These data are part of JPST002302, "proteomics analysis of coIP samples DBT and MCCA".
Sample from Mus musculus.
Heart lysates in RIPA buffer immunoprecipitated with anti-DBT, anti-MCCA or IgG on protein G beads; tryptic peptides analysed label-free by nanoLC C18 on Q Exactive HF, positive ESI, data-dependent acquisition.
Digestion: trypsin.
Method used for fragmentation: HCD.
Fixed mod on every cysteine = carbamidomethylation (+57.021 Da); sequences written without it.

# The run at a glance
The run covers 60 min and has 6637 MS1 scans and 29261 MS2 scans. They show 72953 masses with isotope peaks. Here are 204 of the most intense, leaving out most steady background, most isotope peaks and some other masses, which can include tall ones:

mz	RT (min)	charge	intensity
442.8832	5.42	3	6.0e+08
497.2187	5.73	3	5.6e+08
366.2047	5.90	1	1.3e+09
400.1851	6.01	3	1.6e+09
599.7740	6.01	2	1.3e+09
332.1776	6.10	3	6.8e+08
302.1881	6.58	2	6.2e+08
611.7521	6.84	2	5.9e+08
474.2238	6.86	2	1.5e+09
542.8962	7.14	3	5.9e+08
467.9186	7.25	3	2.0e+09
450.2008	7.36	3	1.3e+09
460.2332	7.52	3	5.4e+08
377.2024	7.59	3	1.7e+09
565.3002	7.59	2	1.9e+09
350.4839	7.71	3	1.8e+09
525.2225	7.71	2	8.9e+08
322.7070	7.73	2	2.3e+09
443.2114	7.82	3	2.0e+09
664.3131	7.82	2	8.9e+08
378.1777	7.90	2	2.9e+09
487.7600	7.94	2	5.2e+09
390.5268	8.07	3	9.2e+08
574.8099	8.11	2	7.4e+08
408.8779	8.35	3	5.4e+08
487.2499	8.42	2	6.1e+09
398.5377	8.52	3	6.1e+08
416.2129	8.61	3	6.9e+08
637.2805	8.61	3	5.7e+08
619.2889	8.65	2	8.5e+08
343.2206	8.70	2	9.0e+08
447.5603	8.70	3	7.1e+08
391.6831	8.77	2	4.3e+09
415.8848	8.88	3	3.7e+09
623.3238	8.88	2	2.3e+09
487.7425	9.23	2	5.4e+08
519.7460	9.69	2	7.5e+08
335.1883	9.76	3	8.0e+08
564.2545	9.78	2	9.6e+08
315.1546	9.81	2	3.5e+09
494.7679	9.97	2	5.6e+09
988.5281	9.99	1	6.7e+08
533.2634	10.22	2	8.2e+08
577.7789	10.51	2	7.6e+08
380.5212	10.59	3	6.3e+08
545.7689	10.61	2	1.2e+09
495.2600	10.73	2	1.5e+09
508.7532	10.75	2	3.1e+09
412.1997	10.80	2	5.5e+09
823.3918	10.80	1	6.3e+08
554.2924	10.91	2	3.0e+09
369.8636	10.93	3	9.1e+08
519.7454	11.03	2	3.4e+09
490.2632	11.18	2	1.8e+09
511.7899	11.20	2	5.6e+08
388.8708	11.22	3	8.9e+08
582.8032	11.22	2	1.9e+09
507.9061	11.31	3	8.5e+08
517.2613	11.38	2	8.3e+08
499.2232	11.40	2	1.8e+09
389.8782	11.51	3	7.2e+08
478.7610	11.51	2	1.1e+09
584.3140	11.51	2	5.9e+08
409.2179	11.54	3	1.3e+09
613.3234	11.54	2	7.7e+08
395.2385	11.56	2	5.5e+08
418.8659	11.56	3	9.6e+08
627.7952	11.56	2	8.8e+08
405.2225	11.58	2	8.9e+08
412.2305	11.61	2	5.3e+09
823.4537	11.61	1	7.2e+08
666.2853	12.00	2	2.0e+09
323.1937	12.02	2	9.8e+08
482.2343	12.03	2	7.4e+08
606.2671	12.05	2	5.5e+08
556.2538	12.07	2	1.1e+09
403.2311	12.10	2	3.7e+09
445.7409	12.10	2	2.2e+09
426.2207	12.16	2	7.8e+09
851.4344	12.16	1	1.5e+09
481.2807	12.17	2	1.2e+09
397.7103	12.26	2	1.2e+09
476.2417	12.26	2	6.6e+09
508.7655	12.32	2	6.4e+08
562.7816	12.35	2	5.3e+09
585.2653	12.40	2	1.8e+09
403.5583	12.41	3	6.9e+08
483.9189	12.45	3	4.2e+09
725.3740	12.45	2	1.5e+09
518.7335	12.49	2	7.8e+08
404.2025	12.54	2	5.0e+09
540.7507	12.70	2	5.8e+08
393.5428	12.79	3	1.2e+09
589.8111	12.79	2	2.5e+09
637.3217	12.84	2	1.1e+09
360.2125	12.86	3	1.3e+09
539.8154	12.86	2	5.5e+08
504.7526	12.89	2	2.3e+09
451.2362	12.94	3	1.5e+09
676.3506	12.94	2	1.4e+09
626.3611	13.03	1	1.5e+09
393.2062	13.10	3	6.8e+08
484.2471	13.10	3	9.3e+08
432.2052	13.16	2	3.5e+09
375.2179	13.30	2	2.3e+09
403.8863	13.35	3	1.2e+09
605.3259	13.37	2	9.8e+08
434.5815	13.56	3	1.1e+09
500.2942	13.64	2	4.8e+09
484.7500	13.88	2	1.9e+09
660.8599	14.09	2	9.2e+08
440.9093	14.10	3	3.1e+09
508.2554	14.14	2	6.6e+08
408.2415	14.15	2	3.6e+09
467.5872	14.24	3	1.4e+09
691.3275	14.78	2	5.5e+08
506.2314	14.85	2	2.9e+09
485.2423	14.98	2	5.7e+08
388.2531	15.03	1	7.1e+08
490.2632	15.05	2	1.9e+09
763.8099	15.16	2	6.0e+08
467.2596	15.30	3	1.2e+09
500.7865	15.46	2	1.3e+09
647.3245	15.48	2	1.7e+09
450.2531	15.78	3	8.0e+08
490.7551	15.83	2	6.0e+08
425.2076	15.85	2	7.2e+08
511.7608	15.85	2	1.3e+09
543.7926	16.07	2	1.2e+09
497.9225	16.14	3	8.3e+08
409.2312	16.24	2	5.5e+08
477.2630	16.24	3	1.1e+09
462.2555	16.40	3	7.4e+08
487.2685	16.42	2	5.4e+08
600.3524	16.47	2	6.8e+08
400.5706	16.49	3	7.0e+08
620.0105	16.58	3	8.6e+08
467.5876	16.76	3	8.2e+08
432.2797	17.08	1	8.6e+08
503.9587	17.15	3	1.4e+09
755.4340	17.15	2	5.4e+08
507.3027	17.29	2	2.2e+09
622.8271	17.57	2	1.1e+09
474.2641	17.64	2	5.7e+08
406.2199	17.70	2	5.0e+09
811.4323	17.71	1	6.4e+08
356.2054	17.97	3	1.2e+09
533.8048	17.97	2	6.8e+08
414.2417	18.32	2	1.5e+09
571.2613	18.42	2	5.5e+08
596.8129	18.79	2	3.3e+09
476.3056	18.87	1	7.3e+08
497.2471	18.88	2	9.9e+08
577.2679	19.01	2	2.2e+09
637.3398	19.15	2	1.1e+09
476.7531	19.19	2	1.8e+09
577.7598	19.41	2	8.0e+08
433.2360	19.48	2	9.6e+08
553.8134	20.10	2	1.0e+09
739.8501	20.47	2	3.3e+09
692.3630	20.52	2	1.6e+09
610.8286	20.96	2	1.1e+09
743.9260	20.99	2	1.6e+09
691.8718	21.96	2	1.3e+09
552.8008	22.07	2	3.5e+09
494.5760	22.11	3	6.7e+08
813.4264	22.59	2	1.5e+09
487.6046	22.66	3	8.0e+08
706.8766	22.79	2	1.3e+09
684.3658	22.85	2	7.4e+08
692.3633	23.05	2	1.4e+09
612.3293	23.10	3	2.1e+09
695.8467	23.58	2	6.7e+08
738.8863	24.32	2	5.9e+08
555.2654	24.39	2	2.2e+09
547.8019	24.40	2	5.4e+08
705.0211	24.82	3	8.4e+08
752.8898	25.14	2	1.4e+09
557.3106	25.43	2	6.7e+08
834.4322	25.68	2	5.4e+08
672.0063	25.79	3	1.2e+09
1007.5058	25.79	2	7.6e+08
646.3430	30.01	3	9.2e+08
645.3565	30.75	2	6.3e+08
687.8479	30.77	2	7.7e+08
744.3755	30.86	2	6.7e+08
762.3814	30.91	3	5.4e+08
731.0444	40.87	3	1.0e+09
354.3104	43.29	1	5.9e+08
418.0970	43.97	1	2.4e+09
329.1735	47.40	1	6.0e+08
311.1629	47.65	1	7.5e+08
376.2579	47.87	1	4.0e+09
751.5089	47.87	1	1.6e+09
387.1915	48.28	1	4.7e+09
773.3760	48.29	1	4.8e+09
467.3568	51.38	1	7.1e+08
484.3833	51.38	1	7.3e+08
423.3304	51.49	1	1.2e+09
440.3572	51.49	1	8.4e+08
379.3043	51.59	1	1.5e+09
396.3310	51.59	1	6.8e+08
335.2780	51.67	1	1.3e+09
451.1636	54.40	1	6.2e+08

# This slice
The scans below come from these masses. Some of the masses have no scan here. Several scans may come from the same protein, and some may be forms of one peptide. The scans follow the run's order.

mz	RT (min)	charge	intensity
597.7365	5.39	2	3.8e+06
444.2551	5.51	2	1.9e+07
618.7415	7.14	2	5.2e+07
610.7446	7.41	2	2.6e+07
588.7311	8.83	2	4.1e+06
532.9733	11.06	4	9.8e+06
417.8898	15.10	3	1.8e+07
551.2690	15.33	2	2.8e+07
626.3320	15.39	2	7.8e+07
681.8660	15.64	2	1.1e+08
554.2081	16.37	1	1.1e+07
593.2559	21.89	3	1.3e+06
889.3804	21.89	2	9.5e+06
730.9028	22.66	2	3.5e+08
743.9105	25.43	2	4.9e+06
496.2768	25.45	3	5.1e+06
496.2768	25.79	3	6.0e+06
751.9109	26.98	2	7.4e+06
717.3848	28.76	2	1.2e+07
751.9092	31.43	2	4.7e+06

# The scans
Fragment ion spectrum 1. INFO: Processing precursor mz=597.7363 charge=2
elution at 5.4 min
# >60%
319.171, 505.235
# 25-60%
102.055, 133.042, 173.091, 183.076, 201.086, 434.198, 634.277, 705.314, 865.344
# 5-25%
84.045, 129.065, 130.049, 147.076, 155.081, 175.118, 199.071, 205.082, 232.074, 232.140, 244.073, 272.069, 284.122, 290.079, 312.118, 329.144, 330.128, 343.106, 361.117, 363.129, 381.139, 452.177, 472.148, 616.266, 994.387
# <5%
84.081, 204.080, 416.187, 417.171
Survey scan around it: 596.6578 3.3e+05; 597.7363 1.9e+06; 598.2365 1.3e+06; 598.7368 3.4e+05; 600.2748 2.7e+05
Fragment annotation: y1 +R = 175.118, y2 +G = 232.140, y3 +S = 319.171, y4 +D = 434.198, y5 +A = 505.235, y6 +E = 634.277, y7 +A = 705.314, y8 +C = 865.344, y9 +E = 994.387, b2 +EA = 201.086, b3 +E = 330.128, y4-H2O = 416.187, y4-NH3 = 417.171, y6-H2O = 616.266, b2-H2O = 183.076, b3-H2O = 312.118, b4-H2O = 472.148, a1 = 102.055, a2 = 173.091, int. CA-CO = 204.080, int. CA = 232.074, int. EC-H2O = 272.069, int. EC = 290.079, int. AEC-H2O = 343.106, int. AEC = 361.117, immonium E-H2O = 84.045, immonium C(cam) = 133.042
Putative IDs:
#1 EAECAEADSGR | high

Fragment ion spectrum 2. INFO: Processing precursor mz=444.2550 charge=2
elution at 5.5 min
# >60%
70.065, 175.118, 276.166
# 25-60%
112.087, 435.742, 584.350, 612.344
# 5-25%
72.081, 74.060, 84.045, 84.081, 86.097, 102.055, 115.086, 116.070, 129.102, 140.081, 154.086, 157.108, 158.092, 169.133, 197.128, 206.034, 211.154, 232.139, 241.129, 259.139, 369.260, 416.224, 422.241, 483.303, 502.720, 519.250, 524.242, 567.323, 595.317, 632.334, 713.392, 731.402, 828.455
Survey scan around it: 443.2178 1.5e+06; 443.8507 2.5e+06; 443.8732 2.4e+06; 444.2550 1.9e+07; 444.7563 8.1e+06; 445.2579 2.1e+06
Fragment annotation: y1 +R = 175.118, y2 +T = 276.166, y4 +NE = 519.250, y5 +L = 632.334, y6 +V = 731.402, b3 +RVL = 369.260, b4 +N = 483.303, b5 +E = 612.344, b6 +T = 713.392, y1-H2O = 157.108, y1-NH3 = 158.092, y2-NH3 = 259.139, b5-NH3 = 595.317, a5 = 584.350, precursor-NH3^2 = 435.742, immonium V = 72.081, immonium T = 74.060, immonium E-H2O = 84.045, immonium L/I = 86.097, immonium E = 102.055, immonium R-NH3 = 112.087
Putative IDs:
#1 RVLNETR | high

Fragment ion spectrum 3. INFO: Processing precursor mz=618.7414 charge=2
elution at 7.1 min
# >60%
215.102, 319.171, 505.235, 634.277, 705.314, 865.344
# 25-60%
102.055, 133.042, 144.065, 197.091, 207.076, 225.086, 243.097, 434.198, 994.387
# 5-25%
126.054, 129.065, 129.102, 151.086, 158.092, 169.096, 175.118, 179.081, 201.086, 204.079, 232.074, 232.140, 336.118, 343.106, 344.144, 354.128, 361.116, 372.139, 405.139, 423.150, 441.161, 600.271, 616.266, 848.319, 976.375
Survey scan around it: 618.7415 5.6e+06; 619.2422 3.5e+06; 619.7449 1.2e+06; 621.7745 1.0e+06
Against scan 1, the neutral mass is about 42.01 Da heavier. Recurring here: that scan's y2, y3, y4, y5, y6, y7, y8 and y9. Moved by the same mass: that scan's b2 to 243.097, b3 to 372.139.
Fragment annotation: y1 +R = 175.118, y2 +G = 232.140, y3 +S = 319.171, y4 +D = 434.198, y5 +A = 505.235, y6 +E = 634.277, y7 +A = 705.314, y8 +C = 865.344, y9 +E = 994.387, b2 +(+42.01)-EA = 243.097, b3 +E = 372.139, y1-NH3 = 158.092, y6-H2O = 616.266, y8-NH3 = 848.319, y9-H2O = 976.375, b2-H2O = 225.086, b3-H2O = 354.128, a1 = 144.065, a2 = 215.102, a3 = 344.144, int. AE = 201.086, int. CA-CO = 204.079, int. CA = 232.074, int. AEC-H2O = 343.106, int. AEC = 361.116, immonium E = 102.055, immonium C(cam) = 133.042
Putative IDs:
#1 (+42.01)-EAECAEADSGR | fairly high

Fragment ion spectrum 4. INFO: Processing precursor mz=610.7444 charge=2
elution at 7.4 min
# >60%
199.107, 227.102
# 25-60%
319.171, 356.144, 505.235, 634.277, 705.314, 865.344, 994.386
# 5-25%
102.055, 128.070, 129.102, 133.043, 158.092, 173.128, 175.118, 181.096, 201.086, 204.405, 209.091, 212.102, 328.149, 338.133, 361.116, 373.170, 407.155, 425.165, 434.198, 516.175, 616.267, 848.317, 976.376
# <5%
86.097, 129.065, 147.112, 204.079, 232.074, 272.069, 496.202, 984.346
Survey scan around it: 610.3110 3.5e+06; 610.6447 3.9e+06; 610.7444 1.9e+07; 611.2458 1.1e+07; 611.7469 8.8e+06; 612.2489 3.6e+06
Relative to scan 1, this peptide measures about 26.02 Da heavier. The peaks in common include scan 1's y1, y3, y4, y5, y6, y7, y8 and y9. Moved by the same mass: scan 1's b2 to 227.102, b3 to 356.144.
Fragment annotation: y1 +R = 175.118, y3 +SG = 319.171, y4 +D = 434.198, y5 +A = 505.235, y6 +E = 634.277, y7 +A = 705.314, y8 +C = 865.344, y9 +E = 994.386, b2 +(+26.02)-EA = 227.102, b3 +E = 356.144, b4 +C = 516.175, y1-NH3 = 158.092, y6-H2O = 616.267, y8-NH3 = 848.317, y9-H2O = 976.376, b2-H2O = 209.091, b3-H2O = 338.133, a1 = 128.070, a2 = 199.107, a3 = 328.149, int. AE = 201.086, int. CA-CO = 204.079, int. CA = 232.074, int. AEC = 361.116, immonium E = 102.055, immonium C(cam) = 133.043
Putative IDs:
#1 (+26.02)-EAECAEADSGR | fairly high

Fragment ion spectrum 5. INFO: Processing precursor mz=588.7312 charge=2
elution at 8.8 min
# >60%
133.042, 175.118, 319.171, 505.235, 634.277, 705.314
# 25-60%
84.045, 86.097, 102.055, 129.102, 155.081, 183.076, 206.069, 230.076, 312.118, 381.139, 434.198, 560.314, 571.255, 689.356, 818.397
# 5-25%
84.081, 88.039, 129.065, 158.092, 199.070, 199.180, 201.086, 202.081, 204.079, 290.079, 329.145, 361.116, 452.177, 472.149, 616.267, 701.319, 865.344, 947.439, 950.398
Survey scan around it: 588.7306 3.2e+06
Against scan 1, the neutral mass is about 18.01 Da lighter. Shared peaks include that scan's b2, y1, y3, y4, y5, y6, y7 and y8. Moved by the same mass: that scan's b3 to 312.118.
Fragment annotation: y1 +R = 175.118, y3 +SG = 319.171, y4 +D = 434.198, y5 +A = 505.235, y6 +E = 634.277, y7 +A = 705.314, y8 +C = 865.344, b2 +EA = 201.086, b3 +E(-18.01) = 312.118, b4 +C = 472.149, y1-NH3 = 158.092, y6-H2O = 616.267, b2-H2O = 183.076, a1 = 102.055, int. CAE = 361.116, immonium E-H2O = 84.045, immonium D = 88.039, immonium C(cam) = 133.042
Putative IDs:
#1 EAE(-18.01)CAEADSGR | fairly high

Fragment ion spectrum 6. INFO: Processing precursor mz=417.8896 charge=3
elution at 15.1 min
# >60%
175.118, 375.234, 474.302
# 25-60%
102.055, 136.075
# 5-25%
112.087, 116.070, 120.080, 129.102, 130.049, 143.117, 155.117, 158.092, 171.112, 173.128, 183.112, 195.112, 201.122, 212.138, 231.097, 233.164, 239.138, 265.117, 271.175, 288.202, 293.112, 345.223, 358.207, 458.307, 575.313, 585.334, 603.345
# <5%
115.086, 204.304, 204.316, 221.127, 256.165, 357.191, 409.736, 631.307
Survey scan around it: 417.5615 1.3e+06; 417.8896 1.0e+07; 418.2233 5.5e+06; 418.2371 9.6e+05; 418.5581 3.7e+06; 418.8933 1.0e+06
Fragment annotation: y1 +R = 175.118, y2 +L = 288.202, y3 +S = 375.234, y4 +V = 474.302, y5 +E = 603.345, b2 +(+26.02)-TK = 256.165, y1-NH3 = 158.092, y2-NH3 = 271.175, y3-NH3 = 358.207, y5-H2O = 585.334, b2-NH3 = 239.138, b5-H2O = 631.307, int. SL-CO = 173.128, int. SL-H2O = 183.112, int. SL = 201.122, int. ET = 231.097, int. YE-CO = 265.117, int. YE = 293.112, immonium E = 102.055, immonium R-NH3 = 112.087, immonium Y = 136.075
Putative IDs:
#1 (+26.02)-TKYETEVSLR | fairly high

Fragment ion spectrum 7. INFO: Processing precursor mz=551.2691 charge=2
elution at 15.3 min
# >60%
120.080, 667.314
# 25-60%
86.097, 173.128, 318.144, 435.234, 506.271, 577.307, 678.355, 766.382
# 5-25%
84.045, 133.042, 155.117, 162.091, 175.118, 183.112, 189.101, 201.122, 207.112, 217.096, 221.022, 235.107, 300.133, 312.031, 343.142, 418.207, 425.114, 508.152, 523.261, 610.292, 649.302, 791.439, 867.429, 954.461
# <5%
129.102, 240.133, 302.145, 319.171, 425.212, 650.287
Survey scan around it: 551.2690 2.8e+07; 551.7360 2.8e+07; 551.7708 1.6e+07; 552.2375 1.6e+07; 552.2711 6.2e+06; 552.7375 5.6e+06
Fragment annotation: y1 +R = 175.118, y3 +GS = 319.171, y5 +GF = 523.261, y6 +S = 610.292, y7 +G = 667.314, y8 +V = 766.382, y9 +T = 867.429, y10 +S = 954.461, b2 +FS = 235.107, y3-NH3 = 302.145, y7-H2O = 649.302, y7-NH3 = 650.287, y9-H2O^2 = 425.212, b2-H2O = 217.096, b3-H2O = 318.144, a2 = 207.112, int. TV-CO = 173.128, int. TV-H2O = 183.112, int. TV = 201.122, immonium F = 120.080
Putative IDs:
#1 FSTVGSGFGSR | high

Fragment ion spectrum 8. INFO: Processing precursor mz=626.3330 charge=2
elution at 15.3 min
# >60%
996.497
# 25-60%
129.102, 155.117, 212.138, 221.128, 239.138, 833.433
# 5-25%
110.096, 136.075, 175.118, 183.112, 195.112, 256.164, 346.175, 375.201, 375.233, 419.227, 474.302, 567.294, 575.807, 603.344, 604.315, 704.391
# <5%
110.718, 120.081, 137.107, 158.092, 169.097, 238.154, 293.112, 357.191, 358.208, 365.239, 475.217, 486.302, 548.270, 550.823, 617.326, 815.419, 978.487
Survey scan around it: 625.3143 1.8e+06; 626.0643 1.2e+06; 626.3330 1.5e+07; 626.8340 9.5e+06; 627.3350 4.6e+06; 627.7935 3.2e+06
Fragment annotation: y1 +R = 175.118, y3 +SL = 375.233, y4 +V = 474.302, y5 +E = 603.344, y6 +T = 704.391, y7 +E = 833.433, y8 +Y = 996.497, b2 +(+26.02)-TK = 256.164, b3 +Y = 419.227, b4 +E = 548.270, y1-NH3 = 158.092, y3-NH3 = 358.208, y7-H2O = 815.419, y8-H2O = 978.487, b2-H2O = 238.154, b2-NH3 = 239.138, precursor-H2O^2 = 617.326, int. YE = 293.112, immonium Y = 136.075
Putative IDs:
#1 (+26.02)-TKYETEVSLR | low

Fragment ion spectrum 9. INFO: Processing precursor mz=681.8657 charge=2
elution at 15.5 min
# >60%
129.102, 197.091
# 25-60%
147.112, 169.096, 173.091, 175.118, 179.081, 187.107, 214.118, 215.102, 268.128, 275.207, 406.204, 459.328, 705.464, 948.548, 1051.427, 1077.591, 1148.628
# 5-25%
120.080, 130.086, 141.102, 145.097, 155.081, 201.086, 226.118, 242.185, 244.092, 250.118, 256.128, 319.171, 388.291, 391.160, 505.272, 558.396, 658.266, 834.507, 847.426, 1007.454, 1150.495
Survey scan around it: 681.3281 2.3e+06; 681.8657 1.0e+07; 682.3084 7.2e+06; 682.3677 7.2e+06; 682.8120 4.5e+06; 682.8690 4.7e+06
Fragment annotation: y1 +K = 147.112, y2 +K = 275.207, y3 +L = 388.291, y4 +A = 459.328, y5 +V = 558.396, y6 +F = 705.464, y7 +E = 834.507, y8 +N = 948.548, y9 +E = 1077.591, y10 +A = 1148.628, b2 +(+42.01)-AT = 215.102, b6 = 658.266, y1-H2O = 129.102, y1-NH3 = 130.086, b2-H2O = 197.091, b3-H2O = 268.128, a2 = 187.107, int. TA-CO = 145.097, int. TA-H2O = 155.081, int. TA = 173.091, int. AE = 201.086, int. LK = 242.185, int. EN = 244.092, int. NEF = 391.160, immonium F = 120.080
Putative IDs:
#1 (+42.01)-ATAENEFVALKK | medium

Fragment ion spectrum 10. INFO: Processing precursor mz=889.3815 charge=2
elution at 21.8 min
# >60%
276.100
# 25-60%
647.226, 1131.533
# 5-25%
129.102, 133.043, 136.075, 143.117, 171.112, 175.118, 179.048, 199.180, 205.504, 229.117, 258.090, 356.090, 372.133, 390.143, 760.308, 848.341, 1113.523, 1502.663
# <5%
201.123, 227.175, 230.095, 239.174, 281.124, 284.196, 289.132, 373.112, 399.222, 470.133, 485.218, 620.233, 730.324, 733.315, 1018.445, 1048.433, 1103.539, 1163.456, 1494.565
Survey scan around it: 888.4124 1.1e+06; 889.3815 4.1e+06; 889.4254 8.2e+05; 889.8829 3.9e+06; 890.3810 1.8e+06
Fragment annotation: y1 +C = 179.048, y2 +P = 276.100, y3 +N = 390.143, y5 +PC = 647.226, y6 +L = 760.308, y8 +CK = 1048.433, y9 +D = 1163.456, y12 +DSE = 1494.565, b2 +GL = 171.112, b3 +L = 284.196, b4 +D = 399.222, b7 +SED = 730.324, b9 +CK = 1018.445, b10 +L = 1131.533, b13 +PCN = 1502.663, y2-H2O = 258.090, y3-H2O = 372.133, y3-NH3 = 373.112, b10-H2O = 1113.523, a2 = 143.117, a10 = 1103.539, int. LL-CO = 199.180, int. LD-CO = 201.123, int. LL = 227.175, int. LD = 229.117, int. CK = 289.132, int. LPCN = 485.218, immonium C(cam) = 133.043
Putative IDs:
#1 GLLDSEDCKLPCNPC | high

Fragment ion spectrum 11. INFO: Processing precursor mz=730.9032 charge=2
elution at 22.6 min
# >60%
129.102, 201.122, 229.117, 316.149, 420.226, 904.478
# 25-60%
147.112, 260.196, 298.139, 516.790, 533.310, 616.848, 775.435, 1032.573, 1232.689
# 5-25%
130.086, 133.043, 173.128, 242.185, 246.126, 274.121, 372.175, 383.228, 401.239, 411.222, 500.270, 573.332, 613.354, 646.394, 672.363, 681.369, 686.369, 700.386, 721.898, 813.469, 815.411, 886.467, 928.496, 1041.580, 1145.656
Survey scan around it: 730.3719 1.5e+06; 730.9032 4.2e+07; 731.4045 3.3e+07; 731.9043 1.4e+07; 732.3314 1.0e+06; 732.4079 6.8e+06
Fragment annotation: y1 +K = 147.112, y2 +L = 260.196, y3 +C = 420.226, y4 +I = 533.310, y5 +L = 646.394, y6 +E = 775.435, y7 +E = 904.478, y8 +K = 1032.573, y8^2 = 516.790, y9 +L = 1145.656, y9^2 = 573.332, y10 +S = 1232.689, y10^2 = 616.848, y11^2 +E = 681.369, b2 +VE = 229.117, b3 +S = 316.149, b6 +LKE = 686.369, b7 +E = 815.411, b8 +L = 928.496, b9 +I = 1041.580, y1-H2O = 129.102, y1-NH3 = 130.086, y2-H2O = 242.185, y7-H2O = 886.467, y11-H2O^2 = 672.363, b3-H2O = 298.139, b4-H2O = 411.222, a2 = 201.122, precursor-H2O^2 = 721.898, int. IC-CO = 246.126, int. IC = 274.121, int. EEL = 372.175, int. LKEE = 500.270, immonium C(cam) = 133.043
Putative IDs:
#1 VESLKEELICLK | low
#2 VESLKEELLCLK | low
Mass alone cannot separate the I and L versions.

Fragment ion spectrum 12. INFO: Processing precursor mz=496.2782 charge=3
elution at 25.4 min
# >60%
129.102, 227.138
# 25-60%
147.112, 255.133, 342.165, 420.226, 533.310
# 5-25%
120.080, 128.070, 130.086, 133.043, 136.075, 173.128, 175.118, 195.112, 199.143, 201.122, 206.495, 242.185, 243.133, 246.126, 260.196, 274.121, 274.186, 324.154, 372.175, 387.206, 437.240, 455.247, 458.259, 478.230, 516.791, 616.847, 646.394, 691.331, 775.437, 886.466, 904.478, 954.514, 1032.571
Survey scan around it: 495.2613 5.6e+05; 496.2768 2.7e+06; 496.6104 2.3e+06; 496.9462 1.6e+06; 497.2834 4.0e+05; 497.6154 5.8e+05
Fragment annotation: y1 +K = 147.112, y2 +L = 260.196, y3 +C = 420.226, y4 +I = 533.310, y5 +L = 646.394, y6 +E = 775.437, y7 +E = 904.478, y8 +K = 1032.571, y8^2 = 516.791, y10^2 +SL = 616.847, b2 +(+26.02)-VE = 255.133, b3 +S = 342.165, b4 +L = 455.247, b8 = 954.514, y1-H2O = 129.102, y1-NH3 = 130.086, y2-H2O = 242.185, y7-H2O = 886.466, b3-H2O = 324.154, b4-H2O = 437.240, a2 = 227.138, int. SL-CO = 173.128, int. SL = 201.122, int. EL = 243.133, int. IC-CO = 246.126, int. IC = 274.121, int. EEL = 372.175, int. LIC = 387.206, int. ESLK = 458.259, immonium C(cam) = 133.043
Putative IDs:
#1 (+26.02)-VESLKEELICLK | low
#2 (+26.02)-VESLKEELLCLK | low
Mass alone cannot separate the I and L versions.

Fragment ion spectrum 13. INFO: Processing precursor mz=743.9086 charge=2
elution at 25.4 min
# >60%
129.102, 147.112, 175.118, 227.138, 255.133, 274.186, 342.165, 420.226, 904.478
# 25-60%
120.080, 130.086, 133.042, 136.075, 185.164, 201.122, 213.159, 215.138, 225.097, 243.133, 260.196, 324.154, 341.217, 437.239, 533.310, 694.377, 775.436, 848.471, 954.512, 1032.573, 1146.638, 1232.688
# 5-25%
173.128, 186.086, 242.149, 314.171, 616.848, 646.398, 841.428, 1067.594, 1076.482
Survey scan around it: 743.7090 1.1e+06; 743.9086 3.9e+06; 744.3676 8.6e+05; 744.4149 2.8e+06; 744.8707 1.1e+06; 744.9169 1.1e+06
Fragment annotation: y1 +K = 147.112, y2 +L = 260.196, y3 +C = 420.226, y4 +I = 533.310, y5 +L = 646.398, y6 +E = 775.436, y7 +E = 904.478, y8 +K = 1032.573, y10 +SL = 1232.688, y10^2 = 616.848, b2 +(+26.02)-VE = 255.133, b3 +S = 342.165, b7 = 841.428, b8 +L = 954.512, b9 +I = 1067.594, y1-H2O = 129.102, y1-NH3 = 130.086, b3-H2O = 324.154, b4-H2O = 437.239, b6-H2O = 694.377, a2 = 227.138, a3 = 314.171, int. SL-CO = 173.128, int. SL = 201.122, int. EL-CO = 215.138, int. EL = 243.133, immonium C(cam) = 133.042
Putative IDs:
#1 (+26.02)-VESLKEELICLK | low
#2 (+26.02)-VESLKEELLCLK | low
Mass alone cannot separate the I and L versions.

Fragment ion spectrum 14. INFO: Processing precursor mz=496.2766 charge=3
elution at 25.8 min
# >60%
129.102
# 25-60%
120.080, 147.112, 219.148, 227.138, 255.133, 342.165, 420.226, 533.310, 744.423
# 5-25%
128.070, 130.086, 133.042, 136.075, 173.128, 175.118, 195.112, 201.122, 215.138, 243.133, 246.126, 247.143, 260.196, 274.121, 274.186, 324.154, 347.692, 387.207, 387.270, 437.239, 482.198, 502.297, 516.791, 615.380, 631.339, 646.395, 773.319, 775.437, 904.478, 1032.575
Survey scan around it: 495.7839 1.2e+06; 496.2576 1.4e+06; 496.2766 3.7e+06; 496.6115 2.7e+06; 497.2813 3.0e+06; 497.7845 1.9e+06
Fragment annotation: y1 +K = 147.112, y2 +L = 260.196, y3 +C = 420.226, y4 +I = 533.310, y5 +L = 646.395, y6 +E = 775.437, y7 +E = 904.478, y8 +K = 1032.575, y8^2 = 516.791, b2 +(+26.02)-VE = 255.133, b3 +S = 342.165, y1-H2O = 129.102, y1-NH3 = 130.086, b3-H2O = 324.154, b4-H2O = 437.239, b6-H2O^2 = 347.692, a2 = 227.138, int. SL-CO = 173.128, int. SL = 201.122, int. EL-CO = 215.138, int. EL = 243.133, int. IC-CO = 246.126, int. IC = 274.121, int. LIC = 387.207, immonium C(cam) = 133.042
Putative IDs:
#1 (+26.02)-VESLKEELICLK | low
#2 (+26.02)-VESLKEELLCLK | low
Mass alone cannot separate the I and L versions.

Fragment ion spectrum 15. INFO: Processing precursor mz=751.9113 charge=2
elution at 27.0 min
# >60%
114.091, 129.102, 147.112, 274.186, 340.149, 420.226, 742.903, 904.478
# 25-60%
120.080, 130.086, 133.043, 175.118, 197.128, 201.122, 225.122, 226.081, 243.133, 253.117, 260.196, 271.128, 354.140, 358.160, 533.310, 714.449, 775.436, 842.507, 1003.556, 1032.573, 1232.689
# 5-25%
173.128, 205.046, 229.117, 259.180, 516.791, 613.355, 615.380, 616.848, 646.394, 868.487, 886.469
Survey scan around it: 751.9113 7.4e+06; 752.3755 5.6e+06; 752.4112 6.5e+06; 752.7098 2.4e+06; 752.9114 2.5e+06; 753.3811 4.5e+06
Fragment annotation: y1 +K = 147.112, y2 +L = 260.196, y3 +C = 420.226, y4 +I = 533.310, y5 +L = 646.394, y6 +E = 775.436, y7 +E = 904.478, y8 +K = 1032.573, y8^2 = 516.791, y10 +SL = 1232.689, y10^2 = 616.848, b2 +(+42.01)-VE = 271.128, b3 +S = 358.160, y1-H2O = 129.102, y1-NH3 = 130.086, y7-H2O = 886.469, b2-H2O = 253.117, b3-H2O = 340.149, a1 = 114.091, a2 = 243.133, precursor-H2O^2 = 742.903, int. SL-CO = 173.128, int. SL = 201.122, immonium C(cam) = 133.043
Putative IDs:
#1 (+42.01)-VESLKEELICLK | low
#2 (+42.01)-VESLKEELLCLK | low
Mass alone cannot separate the I and L versions.

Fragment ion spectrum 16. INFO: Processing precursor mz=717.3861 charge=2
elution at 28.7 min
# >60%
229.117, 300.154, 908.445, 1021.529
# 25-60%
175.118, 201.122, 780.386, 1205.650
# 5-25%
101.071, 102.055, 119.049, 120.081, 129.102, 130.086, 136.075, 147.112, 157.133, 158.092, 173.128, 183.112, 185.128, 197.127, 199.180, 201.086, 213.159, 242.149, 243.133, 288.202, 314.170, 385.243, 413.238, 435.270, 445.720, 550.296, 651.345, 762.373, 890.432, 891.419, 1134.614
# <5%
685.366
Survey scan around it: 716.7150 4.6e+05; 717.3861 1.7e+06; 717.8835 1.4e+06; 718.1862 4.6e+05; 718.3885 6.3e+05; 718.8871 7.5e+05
Fragment annotation: y1 +R = 175.118, y2 +L = 288.202, y3 +F = 435.270, y4 +D = 550.296, y5 +T = 651.345, y6 +E = 780.386, y7 +Q = 908.445, y8 +I = 1021.529, y9 +L = 1134.614, y10 +A = 1205.650, b2 +VE = 229.117, b3 +A = 300.154, b4 +L = 413.238, y1-NH3 = 158.092, y6-H2O = 762.373, y7-H2O = 890.432, y7-NH3 = 891.419, y7-H2O^2 = 445.720, a2 = 201.122, a4 = 385.243, int. AL-CO = 157.133, int. AL = 185.128, int. EA = 201.086, int. IQ = 242.149, int. EAL = 314.170, immonium Q = 101.071, immonium E = 102.055, immonium F = 120.081
Putative IDs:
#1 VEALIQETDFLR | high

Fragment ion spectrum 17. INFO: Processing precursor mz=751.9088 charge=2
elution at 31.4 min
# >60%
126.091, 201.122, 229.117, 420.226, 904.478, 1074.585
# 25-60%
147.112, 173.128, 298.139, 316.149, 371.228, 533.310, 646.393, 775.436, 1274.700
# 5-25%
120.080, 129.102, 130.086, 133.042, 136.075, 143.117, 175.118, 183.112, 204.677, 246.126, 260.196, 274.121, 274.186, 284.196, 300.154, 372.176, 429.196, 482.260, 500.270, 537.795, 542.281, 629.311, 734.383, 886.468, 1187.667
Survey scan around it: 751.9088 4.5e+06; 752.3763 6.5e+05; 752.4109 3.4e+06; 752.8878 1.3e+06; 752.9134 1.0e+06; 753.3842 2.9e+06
Fragment annotation: y1 +K = 147.112, y2 +L = 260.196, y3 +C = 420.226, y4 +I = 533.310, y5 +L = 646.393, y6 +E = 775.436, y7 +E = 904.478, y8 +K(+42.01) = 1074.585, y8^2 = 537.795, y9 +L = 1187.667, y10 +S = 1274.700, b2 +VE = 229.117, b3 +S = 316.149, y1-H2O = 129.102, y1-NH3 = 130.086, y7-H2O = 886.468, b3-H2O = 298.139, a2 = 201.122, int. IC-CO = 246.126, int. IC = 274.121, int. LK(+42.01) = 284.196, int. K(+42.01)E = 300.154, int. SLK(+42.01) = 371.228, int. EEL = 372.176, int. K(+42.01)EE = 429.196, int. ESLK(+42.01) = 500.270, int. LK(+42.01)EE = 542.281, immonium K(ac)-NH3 = 126.091, immonium C(cam) = 133.042, immonium K(ac) = 143.117
Putative IDs:
#1 VESLK(+42.01)EELICLK | low
#2 VESLK(+42.01)EELLCLK | low
Mass alone cannot separate the I and L versions.

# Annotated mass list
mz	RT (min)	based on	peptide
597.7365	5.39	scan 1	EAECAEADSGR
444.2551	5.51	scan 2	RVLNETR
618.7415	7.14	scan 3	(+42.01)-EAECAEADSGR
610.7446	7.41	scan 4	(+26.02)-EAECAEADSGR
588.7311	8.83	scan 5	EAE(-18.01)CAEADSGR
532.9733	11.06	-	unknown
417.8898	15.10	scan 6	(+26.02)-TKYETEVSLR
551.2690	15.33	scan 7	FSTVGSGFGSR
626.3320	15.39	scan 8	(+26.02)-TKYETEVSLR (only a guess)
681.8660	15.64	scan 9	(+42.01)-ATAENEFVALKK (uncertain)
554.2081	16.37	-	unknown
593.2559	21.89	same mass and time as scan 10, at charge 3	GLLDSEDCKLPCNPC
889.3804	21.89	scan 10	GLLDSEDCKLPCNPC
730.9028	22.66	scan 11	VESLKEELICLK (I or L uncertain)
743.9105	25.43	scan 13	(+26.02)-VESLKEELICLK (I or L uncertain)
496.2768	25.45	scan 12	(+26.02)-VESLKEELICLK (I or L uncertain)
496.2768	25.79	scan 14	(+26.02)-VESLKEELICLK (I or L uncertain)
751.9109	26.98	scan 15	(+42.01)-VESLKEELICLK (I or L uncertain)
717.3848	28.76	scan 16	VEALIQETDFLR
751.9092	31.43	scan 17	VESLK(+42.01)EELICLK (I or L uncertain)